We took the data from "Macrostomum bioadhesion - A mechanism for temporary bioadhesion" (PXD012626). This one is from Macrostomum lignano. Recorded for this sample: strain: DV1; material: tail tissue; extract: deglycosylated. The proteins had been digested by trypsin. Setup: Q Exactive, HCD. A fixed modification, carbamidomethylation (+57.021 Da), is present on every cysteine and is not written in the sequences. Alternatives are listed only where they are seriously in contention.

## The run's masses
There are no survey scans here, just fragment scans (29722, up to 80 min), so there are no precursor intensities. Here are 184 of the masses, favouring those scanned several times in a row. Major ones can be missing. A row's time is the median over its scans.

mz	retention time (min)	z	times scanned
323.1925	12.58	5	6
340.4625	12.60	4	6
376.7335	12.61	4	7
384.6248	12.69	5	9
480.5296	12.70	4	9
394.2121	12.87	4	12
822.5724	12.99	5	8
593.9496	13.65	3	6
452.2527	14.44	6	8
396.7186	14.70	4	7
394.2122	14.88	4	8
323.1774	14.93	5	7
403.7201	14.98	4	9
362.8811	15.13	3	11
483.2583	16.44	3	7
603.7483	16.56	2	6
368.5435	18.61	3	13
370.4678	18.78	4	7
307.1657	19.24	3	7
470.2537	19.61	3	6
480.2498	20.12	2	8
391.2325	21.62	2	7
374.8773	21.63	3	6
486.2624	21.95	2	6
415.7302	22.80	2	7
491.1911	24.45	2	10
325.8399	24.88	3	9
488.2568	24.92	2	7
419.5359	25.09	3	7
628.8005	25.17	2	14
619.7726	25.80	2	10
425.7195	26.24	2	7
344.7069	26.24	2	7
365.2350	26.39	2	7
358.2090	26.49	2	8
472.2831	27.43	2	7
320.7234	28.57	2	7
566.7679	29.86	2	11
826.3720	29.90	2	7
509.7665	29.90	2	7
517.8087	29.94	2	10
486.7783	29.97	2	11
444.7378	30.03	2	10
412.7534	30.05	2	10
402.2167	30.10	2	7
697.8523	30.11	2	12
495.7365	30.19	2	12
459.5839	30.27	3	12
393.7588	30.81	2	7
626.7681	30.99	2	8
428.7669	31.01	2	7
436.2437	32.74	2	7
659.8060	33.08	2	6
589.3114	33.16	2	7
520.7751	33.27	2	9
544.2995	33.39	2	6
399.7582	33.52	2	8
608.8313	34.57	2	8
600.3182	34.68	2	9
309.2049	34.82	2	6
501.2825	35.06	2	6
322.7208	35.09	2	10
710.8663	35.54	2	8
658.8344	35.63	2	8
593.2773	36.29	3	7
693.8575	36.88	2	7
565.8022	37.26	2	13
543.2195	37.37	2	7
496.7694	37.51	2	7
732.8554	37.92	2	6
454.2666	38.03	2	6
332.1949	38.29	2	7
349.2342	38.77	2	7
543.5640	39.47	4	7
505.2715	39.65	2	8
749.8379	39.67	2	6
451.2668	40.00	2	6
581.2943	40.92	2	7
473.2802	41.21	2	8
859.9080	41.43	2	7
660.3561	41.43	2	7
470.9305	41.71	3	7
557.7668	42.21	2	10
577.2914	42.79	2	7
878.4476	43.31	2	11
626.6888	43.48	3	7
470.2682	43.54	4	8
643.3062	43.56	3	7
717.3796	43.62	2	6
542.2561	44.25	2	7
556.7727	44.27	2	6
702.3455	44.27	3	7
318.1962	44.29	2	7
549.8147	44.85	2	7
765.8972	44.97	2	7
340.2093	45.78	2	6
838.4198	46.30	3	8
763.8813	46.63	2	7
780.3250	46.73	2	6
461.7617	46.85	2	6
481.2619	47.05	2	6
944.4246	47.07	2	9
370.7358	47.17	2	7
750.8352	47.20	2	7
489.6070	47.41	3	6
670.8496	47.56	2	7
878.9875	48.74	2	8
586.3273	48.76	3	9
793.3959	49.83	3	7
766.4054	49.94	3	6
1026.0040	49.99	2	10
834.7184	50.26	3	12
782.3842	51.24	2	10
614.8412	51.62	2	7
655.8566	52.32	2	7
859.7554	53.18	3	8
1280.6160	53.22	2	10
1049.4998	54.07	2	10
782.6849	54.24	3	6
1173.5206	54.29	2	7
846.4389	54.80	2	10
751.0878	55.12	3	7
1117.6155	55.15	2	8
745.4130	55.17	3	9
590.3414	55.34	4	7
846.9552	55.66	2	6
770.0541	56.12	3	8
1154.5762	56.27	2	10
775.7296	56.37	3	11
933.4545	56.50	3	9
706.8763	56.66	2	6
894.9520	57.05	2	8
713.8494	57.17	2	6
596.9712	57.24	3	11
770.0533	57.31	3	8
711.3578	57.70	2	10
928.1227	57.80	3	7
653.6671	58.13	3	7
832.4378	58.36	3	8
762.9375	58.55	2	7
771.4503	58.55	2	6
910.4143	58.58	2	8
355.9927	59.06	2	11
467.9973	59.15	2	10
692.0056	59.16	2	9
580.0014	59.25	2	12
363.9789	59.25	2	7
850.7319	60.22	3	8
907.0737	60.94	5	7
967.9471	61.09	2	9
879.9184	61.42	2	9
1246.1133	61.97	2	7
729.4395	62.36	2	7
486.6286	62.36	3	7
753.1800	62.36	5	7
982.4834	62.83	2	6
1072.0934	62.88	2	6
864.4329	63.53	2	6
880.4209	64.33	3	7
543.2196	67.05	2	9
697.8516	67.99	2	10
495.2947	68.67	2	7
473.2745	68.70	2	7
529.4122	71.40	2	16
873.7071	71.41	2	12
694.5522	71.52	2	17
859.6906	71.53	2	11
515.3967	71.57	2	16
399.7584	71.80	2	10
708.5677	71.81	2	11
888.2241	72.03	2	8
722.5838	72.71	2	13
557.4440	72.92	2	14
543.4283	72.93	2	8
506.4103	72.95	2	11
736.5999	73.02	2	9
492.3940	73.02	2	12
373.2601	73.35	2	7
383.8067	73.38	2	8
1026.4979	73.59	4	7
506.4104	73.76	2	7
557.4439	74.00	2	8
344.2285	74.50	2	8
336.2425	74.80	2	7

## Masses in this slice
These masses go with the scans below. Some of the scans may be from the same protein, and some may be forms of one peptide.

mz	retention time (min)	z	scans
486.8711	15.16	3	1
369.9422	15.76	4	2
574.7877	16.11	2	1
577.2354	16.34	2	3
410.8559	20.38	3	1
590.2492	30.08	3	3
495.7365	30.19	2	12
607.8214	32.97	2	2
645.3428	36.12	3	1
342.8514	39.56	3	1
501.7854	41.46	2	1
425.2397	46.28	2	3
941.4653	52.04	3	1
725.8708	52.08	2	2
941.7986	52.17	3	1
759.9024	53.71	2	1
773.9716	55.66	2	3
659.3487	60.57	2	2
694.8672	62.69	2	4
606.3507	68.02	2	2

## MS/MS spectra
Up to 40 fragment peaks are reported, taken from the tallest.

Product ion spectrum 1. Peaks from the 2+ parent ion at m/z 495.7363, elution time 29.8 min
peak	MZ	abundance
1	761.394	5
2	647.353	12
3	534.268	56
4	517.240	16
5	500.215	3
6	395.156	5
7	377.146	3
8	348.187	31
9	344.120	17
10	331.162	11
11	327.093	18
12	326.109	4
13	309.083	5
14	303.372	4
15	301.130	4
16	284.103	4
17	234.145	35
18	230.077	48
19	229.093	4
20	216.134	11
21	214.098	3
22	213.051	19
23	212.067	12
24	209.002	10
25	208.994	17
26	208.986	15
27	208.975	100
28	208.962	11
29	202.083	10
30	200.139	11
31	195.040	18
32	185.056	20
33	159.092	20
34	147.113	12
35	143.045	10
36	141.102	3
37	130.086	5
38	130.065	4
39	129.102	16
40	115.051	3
Matches: unknown

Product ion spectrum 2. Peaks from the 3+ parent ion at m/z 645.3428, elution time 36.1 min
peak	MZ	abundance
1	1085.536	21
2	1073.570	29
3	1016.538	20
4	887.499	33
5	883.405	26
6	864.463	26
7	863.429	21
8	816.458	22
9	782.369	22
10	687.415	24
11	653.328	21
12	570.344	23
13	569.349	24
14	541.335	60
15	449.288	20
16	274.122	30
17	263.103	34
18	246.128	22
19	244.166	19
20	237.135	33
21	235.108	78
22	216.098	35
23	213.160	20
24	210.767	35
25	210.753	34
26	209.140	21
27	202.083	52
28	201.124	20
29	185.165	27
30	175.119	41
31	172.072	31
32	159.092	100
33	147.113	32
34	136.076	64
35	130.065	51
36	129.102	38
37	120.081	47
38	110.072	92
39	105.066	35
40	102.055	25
Matches:
1. NGGPPTVILSDSHGNVITR: 0.60
What each peak is:
110.072  immonium H
175.119  y1
172.072  b2
1085.536  y10

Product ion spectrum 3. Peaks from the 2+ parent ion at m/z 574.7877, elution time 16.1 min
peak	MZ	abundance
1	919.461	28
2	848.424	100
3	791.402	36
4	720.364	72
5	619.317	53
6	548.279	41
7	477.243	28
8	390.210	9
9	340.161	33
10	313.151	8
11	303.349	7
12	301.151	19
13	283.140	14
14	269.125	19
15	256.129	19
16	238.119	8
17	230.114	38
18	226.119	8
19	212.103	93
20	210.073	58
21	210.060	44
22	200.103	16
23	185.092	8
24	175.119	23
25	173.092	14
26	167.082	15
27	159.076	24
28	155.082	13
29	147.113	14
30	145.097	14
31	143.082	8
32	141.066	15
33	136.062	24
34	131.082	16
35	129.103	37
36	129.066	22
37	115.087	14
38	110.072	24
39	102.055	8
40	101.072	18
Matches:
1. ASAAGATAASASGR: 0.99
What each peak is:
848.424  y10
212.103  b3-H2O
720.364  y8
619.317  y7
548.279  y6
230.114  b3
791.402  y9
340.161  b5-H2O
919.461  y11
477.243  y5
159.076  b2
175.119  y1
129.066  internal-AG
301.151  b4
101.072  internal-AG-CO
200.103  internal-AAG
131.082  a2
141.066  b2-H2O
173.092  internal-AT
145.097  internal-AT-CO
283.140  b4-H2O
115.087  internal-AA-CO
155.082  internal-AT-H2O
390.210  y4
143.082  internal-AA

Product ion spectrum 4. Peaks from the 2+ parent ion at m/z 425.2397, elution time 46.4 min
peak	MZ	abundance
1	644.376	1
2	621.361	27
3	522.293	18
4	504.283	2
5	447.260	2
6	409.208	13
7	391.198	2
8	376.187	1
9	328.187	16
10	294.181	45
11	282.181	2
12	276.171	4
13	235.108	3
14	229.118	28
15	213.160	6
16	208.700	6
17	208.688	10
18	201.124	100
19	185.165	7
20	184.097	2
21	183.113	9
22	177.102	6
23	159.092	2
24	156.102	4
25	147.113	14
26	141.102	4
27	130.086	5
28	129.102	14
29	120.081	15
Matches:
1. DLVLDFK: 0.99
What each peak is:
201.124  a2
294.181  y2
229.118  b2
621.361  y5
522.293  y4
328.187  b3
120.081  immonium F
129.102  y1-H2O
147.113  y1
409.208  y3
185.165  internal-LV-CO
213.160  internal-LV
130.086  y1-NH3
276.171  y2-H2O
504.283  y4-H2O
391.198  y3-H2O
376.187  internal-LDF

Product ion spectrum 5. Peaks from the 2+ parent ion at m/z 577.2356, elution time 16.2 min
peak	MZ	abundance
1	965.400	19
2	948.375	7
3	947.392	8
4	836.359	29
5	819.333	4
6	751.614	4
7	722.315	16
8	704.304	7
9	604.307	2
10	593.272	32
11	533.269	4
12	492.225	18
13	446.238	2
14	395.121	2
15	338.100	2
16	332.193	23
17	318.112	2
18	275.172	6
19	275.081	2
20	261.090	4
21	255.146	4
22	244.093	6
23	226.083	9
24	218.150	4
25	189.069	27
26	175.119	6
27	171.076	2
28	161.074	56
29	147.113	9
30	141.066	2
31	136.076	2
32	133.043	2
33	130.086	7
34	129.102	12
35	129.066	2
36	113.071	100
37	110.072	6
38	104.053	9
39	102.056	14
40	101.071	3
Matches:
1. GMENETCGGAK: 0.99
What each peak is:
161.074  a2
593.272  y6
836.359  y8
189.069  b2
332.193  y4
965.400  y9
492.225  y5
722.315  y7
102.056  immonium E
129.102  y1-H2O
147.113  y1
226.083  internal-EN-H2O
104.053  immonium M
947.392  y9-H2O
704.304  y7-H2O
130.086  y1-NH3
948.375  y9-NH3
244.093  internal-EN
275.172  y3
261.090  internal-ME
218.150  y2
819.333  y8-NH3
101.071  internal-GA-CO
275.081  internal-CGG
133.043  immonium C(cam)
318.112  b3
129.066  internal-GA

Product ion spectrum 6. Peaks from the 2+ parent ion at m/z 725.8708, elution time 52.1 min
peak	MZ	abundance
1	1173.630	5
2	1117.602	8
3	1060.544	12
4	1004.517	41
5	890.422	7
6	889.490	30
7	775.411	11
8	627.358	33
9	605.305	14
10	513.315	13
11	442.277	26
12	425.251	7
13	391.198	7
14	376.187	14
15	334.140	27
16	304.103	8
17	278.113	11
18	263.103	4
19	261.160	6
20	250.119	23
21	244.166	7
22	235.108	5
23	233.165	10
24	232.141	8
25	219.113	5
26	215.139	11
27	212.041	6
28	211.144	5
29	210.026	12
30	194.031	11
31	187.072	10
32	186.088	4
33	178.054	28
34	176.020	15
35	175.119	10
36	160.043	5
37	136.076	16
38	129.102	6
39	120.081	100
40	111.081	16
Matches:
1. ADFLDYVNAPIGR: 0.99
What each peak is:
120.081  immonium F
1004.517  y9
627.358  y6
889.490  y8
334.140  b3
442.277  y4
136.076  immonium Y
376.187  internal-DFL
513.315  y5
233.165  internal-FL-CO
175.119  y1
187.072  b2
232.141  y2
1117.602  y10
425.251  y4-NH3
261.160  internal-FL
235.108  internal-DF-CO
211.144  internal-PI
186.088  internal-NA
263.103  internal-DF

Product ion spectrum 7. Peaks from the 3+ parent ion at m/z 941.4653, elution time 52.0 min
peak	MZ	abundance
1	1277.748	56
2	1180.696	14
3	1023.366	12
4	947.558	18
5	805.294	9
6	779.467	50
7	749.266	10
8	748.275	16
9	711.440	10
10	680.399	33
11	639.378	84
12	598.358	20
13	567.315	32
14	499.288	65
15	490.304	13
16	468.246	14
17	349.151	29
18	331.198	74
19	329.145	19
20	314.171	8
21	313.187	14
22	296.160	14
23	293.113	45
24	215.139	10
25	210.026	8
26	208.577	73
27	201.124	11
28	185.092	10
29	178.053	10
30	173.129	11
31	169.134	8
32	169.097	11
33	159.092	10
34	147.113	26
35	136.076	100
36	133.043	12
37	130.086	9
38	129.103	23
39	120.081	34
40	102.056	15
Matches:
1. ETCGGNFGMSIYEVPPTTAVIVPAPSK: 0.90
What each peak is:
136.076  immonium Y
639.378  y13 2+
331.198  y3
499.288  y5
1277.748  y13
293.113  internal-YE
120.081  immonium F
680.399  y14-NH3 2+
567.315  internal-PPTTAV
147.113  y1
129.103  y1-H2O
598.358  y6
748.275  b7-H2O
102.056  a1
296.160  internal-PPT
1180.696  y12
468.246  internal-PPTTA
313.187  y3-H2O
133.043  immonium C(cam)
1023.366  b10-H2O
173.129  internal-SI-CO
169.097  internal-PA
201.124  internal-SI
711.440  y7
185.092  internal-PS
130.086  y1-NH3
805.294  b8-H2O
314.171  y3-NH3

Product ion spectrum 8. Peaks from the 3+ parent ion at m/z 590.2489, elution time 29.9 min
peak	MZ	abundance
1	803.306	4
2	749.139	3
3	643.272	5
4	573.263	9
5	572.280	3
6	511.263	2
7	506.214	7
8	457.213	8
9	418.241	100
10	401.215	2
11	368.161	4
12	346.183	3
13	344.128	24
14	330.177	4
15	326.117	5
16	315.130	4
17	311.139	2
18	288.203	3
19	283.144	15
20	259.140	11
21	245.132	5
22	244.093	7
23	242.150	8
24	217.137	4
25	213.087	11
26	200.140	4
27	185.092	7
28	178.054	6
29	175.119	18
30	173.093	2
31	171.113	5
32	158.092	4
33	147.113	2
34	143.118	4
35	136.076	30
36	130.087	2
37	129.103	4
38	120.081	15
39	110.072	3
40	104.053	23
Matches:
1. YFGLANGNECHCGNR: 0.99
What each peak is:
136.076  immonium Y
175.119  y1
283.144  a2
120.081  immonium F
242.150  internal-GLA
506.214  y4
643.272  y5
368.161  b3
158.092  y1-NH3
803.306  y6
346.183  y3
110.072  immonium H
311.139  b2

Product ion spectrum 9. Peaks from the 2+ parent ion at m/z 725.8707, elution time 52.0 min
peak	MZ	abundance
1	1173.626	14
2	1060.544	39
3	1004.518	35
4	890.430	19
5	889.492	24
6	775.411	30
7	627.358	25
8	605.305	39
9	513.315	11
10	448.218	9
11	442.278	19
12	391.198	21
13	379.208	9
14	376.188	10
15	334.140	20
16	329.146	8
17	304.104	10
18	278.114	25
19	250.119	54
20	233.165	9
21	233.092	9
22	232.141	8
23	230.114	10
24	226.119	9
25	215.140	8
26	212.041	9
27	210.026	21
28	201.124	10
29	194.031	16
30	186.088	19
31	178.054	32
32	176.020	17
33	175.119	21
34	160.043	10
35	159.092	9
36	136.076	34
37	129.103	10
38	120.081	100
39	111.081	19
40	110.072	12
Same precursor as scan 6 and at about the same time. The peaks in common include that scan's b3, y1, y2, y4, y5, y6, y8 and y9.
Matches:
1. ADFLDYVNAPIGR: 0.99
What each peak is:
120.081  immonium F
1004.518  y9
136.076  immonium Y
627.358  y6
889.492  y8
175.119  y1
334.140  b3
442.278  y4
513.315  y5
376.188  internal-DFL
448.218  internal-YVNA
232.141  y2

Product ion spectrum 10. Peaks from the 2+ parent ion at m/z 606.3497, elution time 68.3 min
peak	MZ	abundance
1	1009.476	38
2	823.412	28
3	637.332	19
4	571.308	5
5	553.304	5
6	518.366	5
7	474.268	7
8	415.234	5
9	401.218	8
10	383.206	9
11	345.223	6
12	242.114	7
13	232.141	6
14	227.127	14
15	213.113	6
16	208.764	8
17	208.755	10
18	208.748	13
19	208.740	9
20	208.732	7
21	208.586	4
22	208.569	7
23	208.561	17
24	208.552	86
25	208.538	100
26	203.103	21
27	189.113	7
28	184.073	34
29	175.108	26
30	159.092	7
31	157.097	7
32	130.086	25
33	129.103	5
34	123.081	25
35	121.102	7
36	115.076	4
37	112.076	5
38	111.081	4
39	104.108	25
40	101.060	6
Matches: no confident match

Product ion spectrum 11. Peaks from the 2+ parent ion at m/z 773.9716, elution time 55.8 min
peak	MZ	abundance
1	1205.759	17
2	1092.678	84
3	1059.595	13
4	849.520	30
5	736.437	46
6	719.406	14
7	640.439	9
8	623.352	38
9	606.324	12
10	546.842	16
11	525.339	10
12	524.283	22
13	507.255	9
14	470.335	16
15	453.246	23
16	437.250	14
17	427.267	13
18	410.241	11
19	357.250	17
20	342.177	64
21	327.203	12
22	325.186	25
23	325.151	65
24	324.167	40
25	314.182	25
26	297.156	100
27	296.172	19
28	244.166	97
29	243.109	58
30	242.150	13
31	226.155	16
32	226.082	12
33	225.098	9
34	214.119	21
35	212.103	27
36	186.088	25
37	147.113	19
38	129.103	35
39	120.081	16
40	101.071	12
Matches: unknown

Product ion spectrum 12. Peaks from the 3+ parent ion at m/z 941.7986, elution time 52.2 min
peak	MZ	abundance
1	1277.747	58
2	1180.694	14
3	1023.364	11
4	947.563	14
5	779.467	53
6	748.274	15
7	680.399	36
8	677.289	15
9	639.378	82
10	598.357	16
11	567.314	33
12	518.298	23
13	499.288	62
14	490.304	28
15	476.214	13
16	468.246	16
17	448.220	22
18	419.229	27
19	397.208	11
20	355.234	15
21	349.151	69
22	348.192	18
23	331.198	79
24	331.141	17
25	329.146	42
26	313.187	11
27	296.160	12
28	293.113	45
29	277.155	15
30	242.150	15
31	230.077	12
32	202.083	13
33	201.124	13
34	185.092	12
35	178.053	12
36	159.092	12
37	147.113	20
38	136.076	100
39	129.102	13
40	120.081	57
Matches:
1. ETCGGNFGMSIYEVPPTTAVIVPAPSK with an M+1 precursor: 0.60
What each peak is:
136.076  immonium Y
639.378  y13 2+
331.198  y3
499.288  y5
1277.747  y13
120.081  immonium F
293.113  internal-YE
680.399  y14-NH3 2+
567.314  internal-PPTTAV
147.113  y1
598.357  y6
468.246  internal-PPTTA
277.155  internal-IY
748.274  b7-H2O
1180.694  y12
201.124  internal-SI
129.102  y1-H2O
296.160  internal-PPT
185.092  internal-PS
1023.364  b10-H2O
397.208  internal-PPTT
313.187  y3-H2O

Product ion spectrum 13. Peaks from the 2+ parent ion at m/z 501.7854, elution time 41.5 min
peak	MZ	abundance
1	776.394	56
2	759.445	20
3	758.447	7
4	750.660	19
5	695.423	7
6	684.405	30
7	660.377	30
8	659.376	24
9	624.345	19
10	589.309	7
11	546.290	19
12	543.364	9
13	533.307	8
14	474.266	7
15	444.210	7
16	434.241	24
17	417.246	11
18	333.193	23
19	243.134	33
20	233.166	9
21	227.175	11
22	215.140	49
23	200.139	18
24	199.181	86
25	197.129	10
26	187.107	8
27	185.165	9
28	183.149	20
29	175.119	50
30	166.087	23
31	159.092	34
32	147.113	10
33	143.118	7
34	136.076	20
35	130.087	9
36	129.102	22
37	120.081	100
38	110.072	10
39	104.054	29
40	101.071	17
Matches:
1. LLGADVTWK: 0.99
What each peak is:
199.181  a2
776.394  y7
159.092  immonium W
434.241  y3
333.193  y2
129.102  y1-H2O
227.175  b2
147.113  y1
130.087  y1-NH3
533.307  y4

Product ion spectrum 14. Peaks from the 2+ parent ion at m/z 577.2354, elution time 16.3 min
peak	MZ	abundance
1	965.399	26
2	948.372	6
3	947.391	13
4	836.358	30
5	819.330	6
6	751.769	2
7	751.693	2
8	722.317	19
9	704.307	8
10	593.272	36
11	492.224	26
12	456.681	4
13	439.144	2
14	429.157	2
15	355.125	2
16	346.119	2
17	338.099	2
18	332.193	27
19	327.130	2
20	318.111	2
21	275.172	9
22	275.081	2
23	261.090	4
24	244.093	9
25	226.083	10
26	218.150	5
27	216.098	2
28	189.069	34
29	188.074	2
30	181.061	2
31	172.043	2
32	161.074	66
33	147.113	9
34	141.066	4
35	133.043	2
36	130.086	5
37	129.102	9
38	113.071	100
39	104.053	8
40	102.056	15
The same precursor as scan 5 and at about the same time. Shared peaks include that scan's y2, y3, y4, y5, y6, y7, y8 and y9.
Matches:
1. GMENETCGGAK: 0.99
What each peak is:
161.074  a2
593.272  y6
189.069  b2
836.358  y8
332.193  y4
965.399  y9
492.224  y5
722.317  y7
102.056  immonium E
947.391  y9-H2O
226.083  internal-EN-H2O
275.172  y3
244.093  internal-EN
129.102  y1-H2O
147.113  y1
104.053  immonium M
704.307  y7-H2O
948.372  y9-NH3
819.330  y8-NH3
130.086  y1-NH3
218.150  y2
261.090  internal-ME
346.119  internal-CGGA
216.098  internal-EN-CO
275.081  internal-CGG
133.043  immonium C(cam)
318.111  b3

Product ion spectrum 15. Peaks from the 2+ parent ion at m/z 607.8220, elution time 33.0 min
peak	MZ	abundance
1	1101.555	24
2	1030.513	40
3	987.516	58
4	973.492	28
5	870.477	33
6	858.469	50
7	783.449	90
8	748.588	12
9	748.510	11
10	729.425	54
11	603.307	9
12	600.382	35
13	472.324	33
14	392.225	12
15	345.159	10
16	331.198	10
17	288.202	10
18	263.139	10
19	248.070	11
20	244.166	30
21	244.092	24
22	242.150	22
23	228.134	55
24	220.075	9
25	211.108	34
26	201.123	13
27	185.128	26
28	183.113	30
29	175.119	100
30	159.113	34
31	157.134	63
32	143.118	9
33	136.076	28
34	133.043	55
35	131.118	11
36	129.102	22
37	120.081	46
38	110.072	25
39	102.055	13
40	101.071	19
Matches:
1. LNEEEQALIR: 0.99
What each peak is:
175.119  y1
987.516  y8
228.134  b2
729.425  y6
858.469  y7
600.382  y5
211.108  b2-NH3
472.324  y4
1101.555  y9
101.071  immonium Q
102.055  immonium E
288.202  y2
Likely interfering peptide: AICSPNGNLLR, 2+, precursor 607.82. Ions: b2 185.128, b3 345.159, y7 783.449, y8 870.477, y9 1030.513

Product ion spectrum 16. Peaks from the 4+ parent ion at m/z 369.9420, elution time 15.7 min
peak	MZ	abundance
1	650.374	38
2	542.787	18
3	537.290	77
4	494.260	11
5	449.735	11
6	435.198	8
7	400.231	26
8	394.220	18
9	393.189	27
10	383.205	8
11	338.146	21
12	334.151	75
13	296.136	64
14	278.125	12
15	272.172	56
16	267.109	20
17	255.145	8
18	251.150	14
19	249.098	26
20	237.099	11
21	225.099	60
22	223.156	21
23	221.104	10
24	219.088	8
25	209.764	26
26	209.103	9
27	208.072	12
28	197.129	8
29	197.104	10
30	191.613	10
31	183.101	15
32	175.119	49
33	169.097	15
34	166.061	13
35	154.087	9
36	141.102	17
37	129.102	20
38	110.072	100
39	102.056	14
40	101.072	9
Matches: unknown

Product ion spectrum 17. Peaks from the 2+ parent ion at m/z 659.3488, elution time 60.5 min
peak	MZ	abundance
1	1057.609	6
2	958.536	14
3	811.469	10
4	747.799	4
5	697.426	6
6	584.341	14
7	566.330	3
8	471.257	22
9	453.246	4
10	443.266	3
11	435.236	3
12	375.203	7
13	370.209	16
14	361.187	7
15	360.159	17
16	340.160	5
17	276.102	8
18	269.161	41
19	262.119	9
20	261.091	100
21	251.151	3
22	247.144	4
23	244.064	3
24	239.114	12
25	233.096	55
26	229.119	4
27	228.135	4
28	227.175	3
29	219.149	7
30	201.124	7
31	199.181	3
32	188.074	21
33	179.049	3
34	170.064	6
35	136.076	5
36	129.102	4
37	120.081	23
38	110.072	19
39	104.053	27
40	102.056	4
Matches:
1. MEVFNLLTTHI: 0.99
What each peak is:
261.091  b2
233.096  a2
269.161  y2
104.053  immonium M
120.081  immonium F
471.257  y4
110.072  immonium H
360.159  b3
370.209  y3
584.341  y5
958.536  y8
239.114  internal-TH
811.469  y7
262.119  internal-FN
201.124  internal-EV-CO
375.203  internal-FNL
219.149  internal-VF-CO
361.187  internal-VFN
697.426  y6
1057.609  y9
340.160  internal-TTH
453.246  y4-H2O
228.135  internal-NL
102.056  immonium E
229.119  internal-EV
247.144  internal-VF
199.181  internal-LL-CO
566.330  y5-H2O
251.151  y2-H2O
227.175  internal-LL

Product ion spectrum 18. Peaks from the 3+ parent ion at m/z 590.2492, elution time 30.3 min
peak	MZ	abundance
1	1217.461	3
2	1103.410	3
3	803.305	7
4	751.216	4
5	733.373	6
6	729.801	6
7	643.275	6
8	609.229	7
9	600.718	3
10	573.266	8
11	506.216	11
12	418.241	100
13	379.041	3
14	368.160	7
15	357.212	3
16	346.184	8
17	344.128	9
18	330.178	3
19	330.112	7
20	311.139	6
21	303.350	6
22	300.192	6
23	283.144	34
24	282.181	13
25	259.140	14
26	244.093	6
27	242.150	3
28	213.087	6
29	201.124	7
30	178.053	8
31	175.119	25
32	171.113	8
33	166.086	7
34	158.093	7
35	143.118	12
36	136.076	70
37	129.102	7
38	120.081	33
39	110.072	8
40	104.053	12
The same precursor as scan 8 and at about the same time. Recurring here: scan 8's b2, b3, y1, y3, y4, y5 and y6.
Matches:
1. YFGLANGNECHCGNR: 0.99
What each peak is:
136.076  immonium Y
283.144  a2
120.081  immonium F
175.119  y1
143.118  internal-GL-CO
506.216  y4
346.184  y3
171.113  internal-GL
110.072  immonium H
368.160  b3
803.305  y6
609.229  y10 2+
158.093  y1-NH3
311.139  b2
643.275  y5
729.801  y13 2+
244.093  internal-NE
600.718  y10-NH3 2+
1103.410  y9
1217.461  y10
242.150  internal-GLA

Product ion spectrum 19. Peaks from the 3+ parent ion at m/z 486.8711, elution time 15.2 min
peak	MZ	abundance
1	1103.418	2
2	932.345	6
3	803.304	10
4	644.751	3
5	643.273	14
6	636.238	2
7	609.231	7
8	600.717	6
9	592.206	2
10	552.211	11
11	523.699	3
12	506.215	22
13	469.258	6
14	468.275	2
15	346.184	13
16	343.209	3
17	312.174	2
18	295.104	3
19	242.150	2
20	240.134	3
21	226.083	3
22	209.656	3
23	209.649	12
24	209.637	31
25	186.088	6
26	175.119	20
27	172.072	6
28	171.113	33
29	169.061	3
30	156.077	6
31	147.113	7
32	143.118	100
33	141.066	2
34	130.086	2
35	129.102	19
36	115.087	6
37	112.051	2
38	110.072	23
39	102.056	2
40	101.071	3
Compared with scan 8, the neutral mass is about 310.13 Da lighter. Shared peaks include that scan's y1, y3, y4, y5 and y6.
Matches:
1. GLANGNECHCGNR: 0.99
What each peak is:
143.118  a2
171.113  b2
110.072  immonium H
506.215  y4
175.119  y1
643.273  y5
346.184  y3
552.211  y9 2+
803.304  y6
609.231  y10 2+
600.717  y10-NH3 2+
932.345  y7
172.072  internal-NG
186.088  internal-AN
523.699  y8 2+
644.751  y11 2+
636.238  y11-NH3 2+
1103.418  y9
102.056  immonium E
242.150  b3

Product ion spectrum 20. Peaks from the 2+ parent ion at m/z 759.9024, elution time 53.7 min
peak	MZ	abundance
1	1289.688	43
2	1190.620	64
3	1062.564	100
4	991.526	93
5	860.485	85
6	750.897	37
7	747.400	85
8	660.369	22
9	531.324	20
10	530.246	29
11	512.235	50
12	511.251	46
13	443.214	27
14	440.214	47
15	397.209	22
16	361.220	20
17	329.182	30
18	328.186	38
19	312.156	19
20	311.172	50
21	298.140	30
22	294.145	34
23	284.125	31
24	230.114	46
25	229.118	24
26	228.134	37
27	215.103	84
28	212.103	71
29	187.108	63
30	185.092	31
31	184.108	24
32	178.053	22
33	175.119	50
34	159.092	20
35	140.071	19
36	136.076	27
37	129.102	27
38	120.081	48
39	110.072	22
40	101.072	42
Matches:
1. QTVQAMLSEVASVR: 0.99
What each peak is:
1062.564  y10
991.526  y9
860.485  y8
747.400  y7
212.103  b2-H2O
1190.620  y11
187.108  internal-SV
175.119  y1
311.172  b3-H2O
440.214  b4-NH3
511.251  b5-NH3
230.114  b2
1289.688  y12
101.072  a1
750.897  precursor-H2O 2+
228.134  internal-VQ
329.182  b3
229.118  internal-EV
660.369  y6
531.324  y5
361.220  y3
312.156  b3-NH3

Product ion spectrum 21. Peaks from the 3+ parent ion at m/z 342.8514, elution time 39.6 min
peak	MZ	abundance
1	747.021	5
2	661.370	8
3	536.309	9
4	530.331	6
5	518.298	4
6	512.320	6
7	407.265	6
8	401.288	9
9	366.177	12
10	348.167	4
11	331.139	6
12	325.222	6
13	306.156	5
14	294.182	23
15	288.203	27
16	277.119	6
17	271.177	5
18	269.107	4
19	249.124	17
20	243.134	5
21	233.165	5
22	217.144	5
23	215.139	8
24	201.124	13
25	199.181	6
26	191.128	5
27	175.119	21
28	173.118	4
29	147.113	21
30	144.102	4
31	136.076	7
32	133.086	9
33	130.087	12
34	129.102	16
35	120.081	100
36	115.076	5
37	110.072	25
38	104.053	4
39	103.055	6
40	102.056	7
Matches:
1. DLHMELLR: 0.99
What each peak is:
288.203  y2
110.072  immonium H
175.119  y1
201.124  a2
366.177  b3
401.288  y3
661.370  y5
102.056  immonium E
530.331  y4
512.320  y4-H2O
271.177  y2-NH3
104.053  immonium M
348.167  b3-H2O

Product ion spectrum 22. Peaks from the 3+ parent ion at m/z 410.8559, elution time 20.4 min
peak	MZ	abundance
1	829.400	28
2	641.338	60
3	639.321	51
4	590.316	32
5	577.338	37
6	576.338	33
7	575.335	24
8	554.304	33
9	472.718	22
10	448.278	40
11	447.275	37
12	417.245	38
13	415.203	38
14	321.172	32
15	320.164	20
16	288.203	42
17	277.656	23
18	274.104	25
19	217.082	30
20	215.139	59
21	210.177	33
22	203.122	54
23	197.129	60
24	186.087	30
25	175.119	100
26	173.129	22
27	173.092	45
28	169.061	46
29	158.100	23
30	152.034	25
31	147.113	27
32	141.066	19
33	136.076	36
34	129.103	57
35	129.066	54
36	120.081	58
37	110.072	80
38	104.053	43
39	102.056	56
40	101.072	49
Matches:
1. GQTDGMSHEIR: 0.99
What each peak is:
175.119  y1
110.072  immonium H
641.338  y5
102.056  immonium E
101.072  immonium Q
169.061  b2-NH3
104.053  immonium M
288.203  y2
417.245  y3
415.203  y7 2+
554.304  y4
321.172  y5 2+
186.087  b2
829.400  y7
274.104  internal-TDG
277.656  y4 2+
472.718  y8 2+

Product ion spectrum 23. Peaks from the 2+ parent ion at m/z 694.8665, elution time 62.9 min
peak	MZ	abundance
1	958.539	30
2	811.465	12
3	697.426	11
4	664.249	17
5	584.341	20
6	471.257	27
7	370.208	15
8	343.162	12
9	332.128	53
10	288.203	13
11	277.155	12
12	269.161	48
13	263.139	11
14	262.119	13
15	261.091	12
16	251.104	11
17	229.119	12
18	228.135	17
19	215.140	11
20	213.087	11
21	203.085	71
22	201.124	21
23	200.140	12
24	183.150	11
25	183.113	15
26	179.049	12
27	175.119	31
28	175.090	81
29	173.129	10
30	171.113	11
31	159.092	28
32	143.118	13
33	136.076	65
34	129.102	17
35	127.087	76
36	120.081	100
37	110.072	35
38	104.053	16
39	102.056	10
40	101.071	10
Relative to scan 17, this peptide measures about 71.04 Da heavier. Shared peaks include scan 17's y2, y3, y4, y5, y6, y7 and y8. Shifted by that mass: that scan's b2 to 332.128 (b3 here).
Matches:
1. AMEVFNLLTTHI: 0.99
What each peak is:
120.081  immonium F
175.090  a2
203.085  b2
332.128  b3
269.161  y2
110.072  immonium H
958.539  y8
471.257  y4
201.124  internal-EV-CO
584.341  y5
228.135  internal-NL
104.053  immonium M
370.208  y3
262.119  internal-FN
811.465  y7
229.119  internal-EV
261.091  internal-ME
200.140  internal-NL-CO
215.140  internal-LT
697.426  y6
102.056  immonium E

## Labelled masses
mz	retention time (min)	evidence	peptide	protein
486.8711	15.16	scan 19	GLANGNECHCGNR	WSC domain-containing protein (A0A267GGD4)
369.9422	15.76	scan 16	unlabelled	-
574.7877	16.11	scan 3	ASAAGATAASASGR	WD_REPEATS_REGION domain-containing protein (A0A1I8IBM6)
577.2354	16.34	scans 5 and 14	GMENETCGGAK	WSC domain-containing protein (A0A267GGD4)
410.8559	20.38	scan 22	GQTDGMSHEIR	Coiled-coil domain-containing protein 170 (A0A267E0S7)
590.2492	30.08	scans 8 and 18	YFGLANGNECHCGNR	WSC domain-containing protein (A0A267GGD4)
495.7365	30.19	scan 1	unlabelled	-
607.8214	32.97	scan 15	LNEEEQALIR	WD_REPEATS_REGION domain-containing protein (A0A1I8IBM6)
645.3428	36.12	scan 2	NGGPPTVILSDSHGNVITR (uncertain)	WD_REPEATS_REGION domain-containing protein (A0A1I8IBM6), if the peptide is right
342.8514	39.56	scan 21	DLHMELLR	Coiled-coil domain-containing protein 170 (A0A267E0S7)
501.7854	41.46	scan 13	LLGADVTWK	hydroxyacid-oxoacid transhydrogenase (A0A1I8G558)
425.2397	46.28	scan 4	DLVLDFK	WSC domain-containing protein (A0A267GGD4)
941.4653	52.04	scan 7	ETCGGNFGMSIYEVPPTTAVIVPAPSK	WSC domain-containing protein (A0A267GGD4)
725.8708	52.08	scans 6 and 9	ADFLDYVNAPIGR	hydroxyacid-oxoacid transhydrogenase (A0A1I8G558)
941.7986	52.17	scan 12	ETCGGNFGMSIYEVPPTTAVIVPAPSK with an M+1 precursor (uncertain)	WSC domain-containing protein (A0A267GGD4), if the peptide is right
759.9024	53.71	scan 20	QTVQAMLSEVASVR	WD_REPEATS_REGION domain-containing protein (A0A1I8IBM6)
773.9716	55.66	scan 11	unlabelled	-
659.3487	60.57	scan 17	MEVFNLLTTHI	WSC domain-containing protein (A0A267GGD4)
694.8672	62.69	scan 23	AMEVFNLLTTHI	WSC domain-containing protein (A0A267GGD4)
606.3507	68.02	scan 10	unlabelled	-

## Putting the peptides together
- Scans 3, 15 and 20: 3 peptides of WD_REPEATS_REGION domain-containing protein (A0A1I8IBM6). These scans cover residues 1257-1280 and 1825-1838 of its 2361 residues. Scan 2 may belong here too.
- Scans 4, 5, 7, 8, 14, 17, 18, 19 and 23: 7 peptides of WSC domain-containing protein (BOX15_Mlig011934g4, A0A267GGD4). These scans cover residues 51-77, 85-91, 115-129 and 148-170 of its 170 residues. Scan 12 may belong here too.
- Scans 6, 9 and 13: 2 peptides of hydroxyacid-oxoacid transhydrogenase (A0A1I8G558). These scans cover residues 165-177 and 398-406 of its 600 residues.
- Scans 21 and 22: 2 peptides of Coiled-coil domain-containing protein 170 (BOX15_Mlig026782g2, A0A267E0S7). These scans cover residues 534-541 and 655-665 of its 811 residues.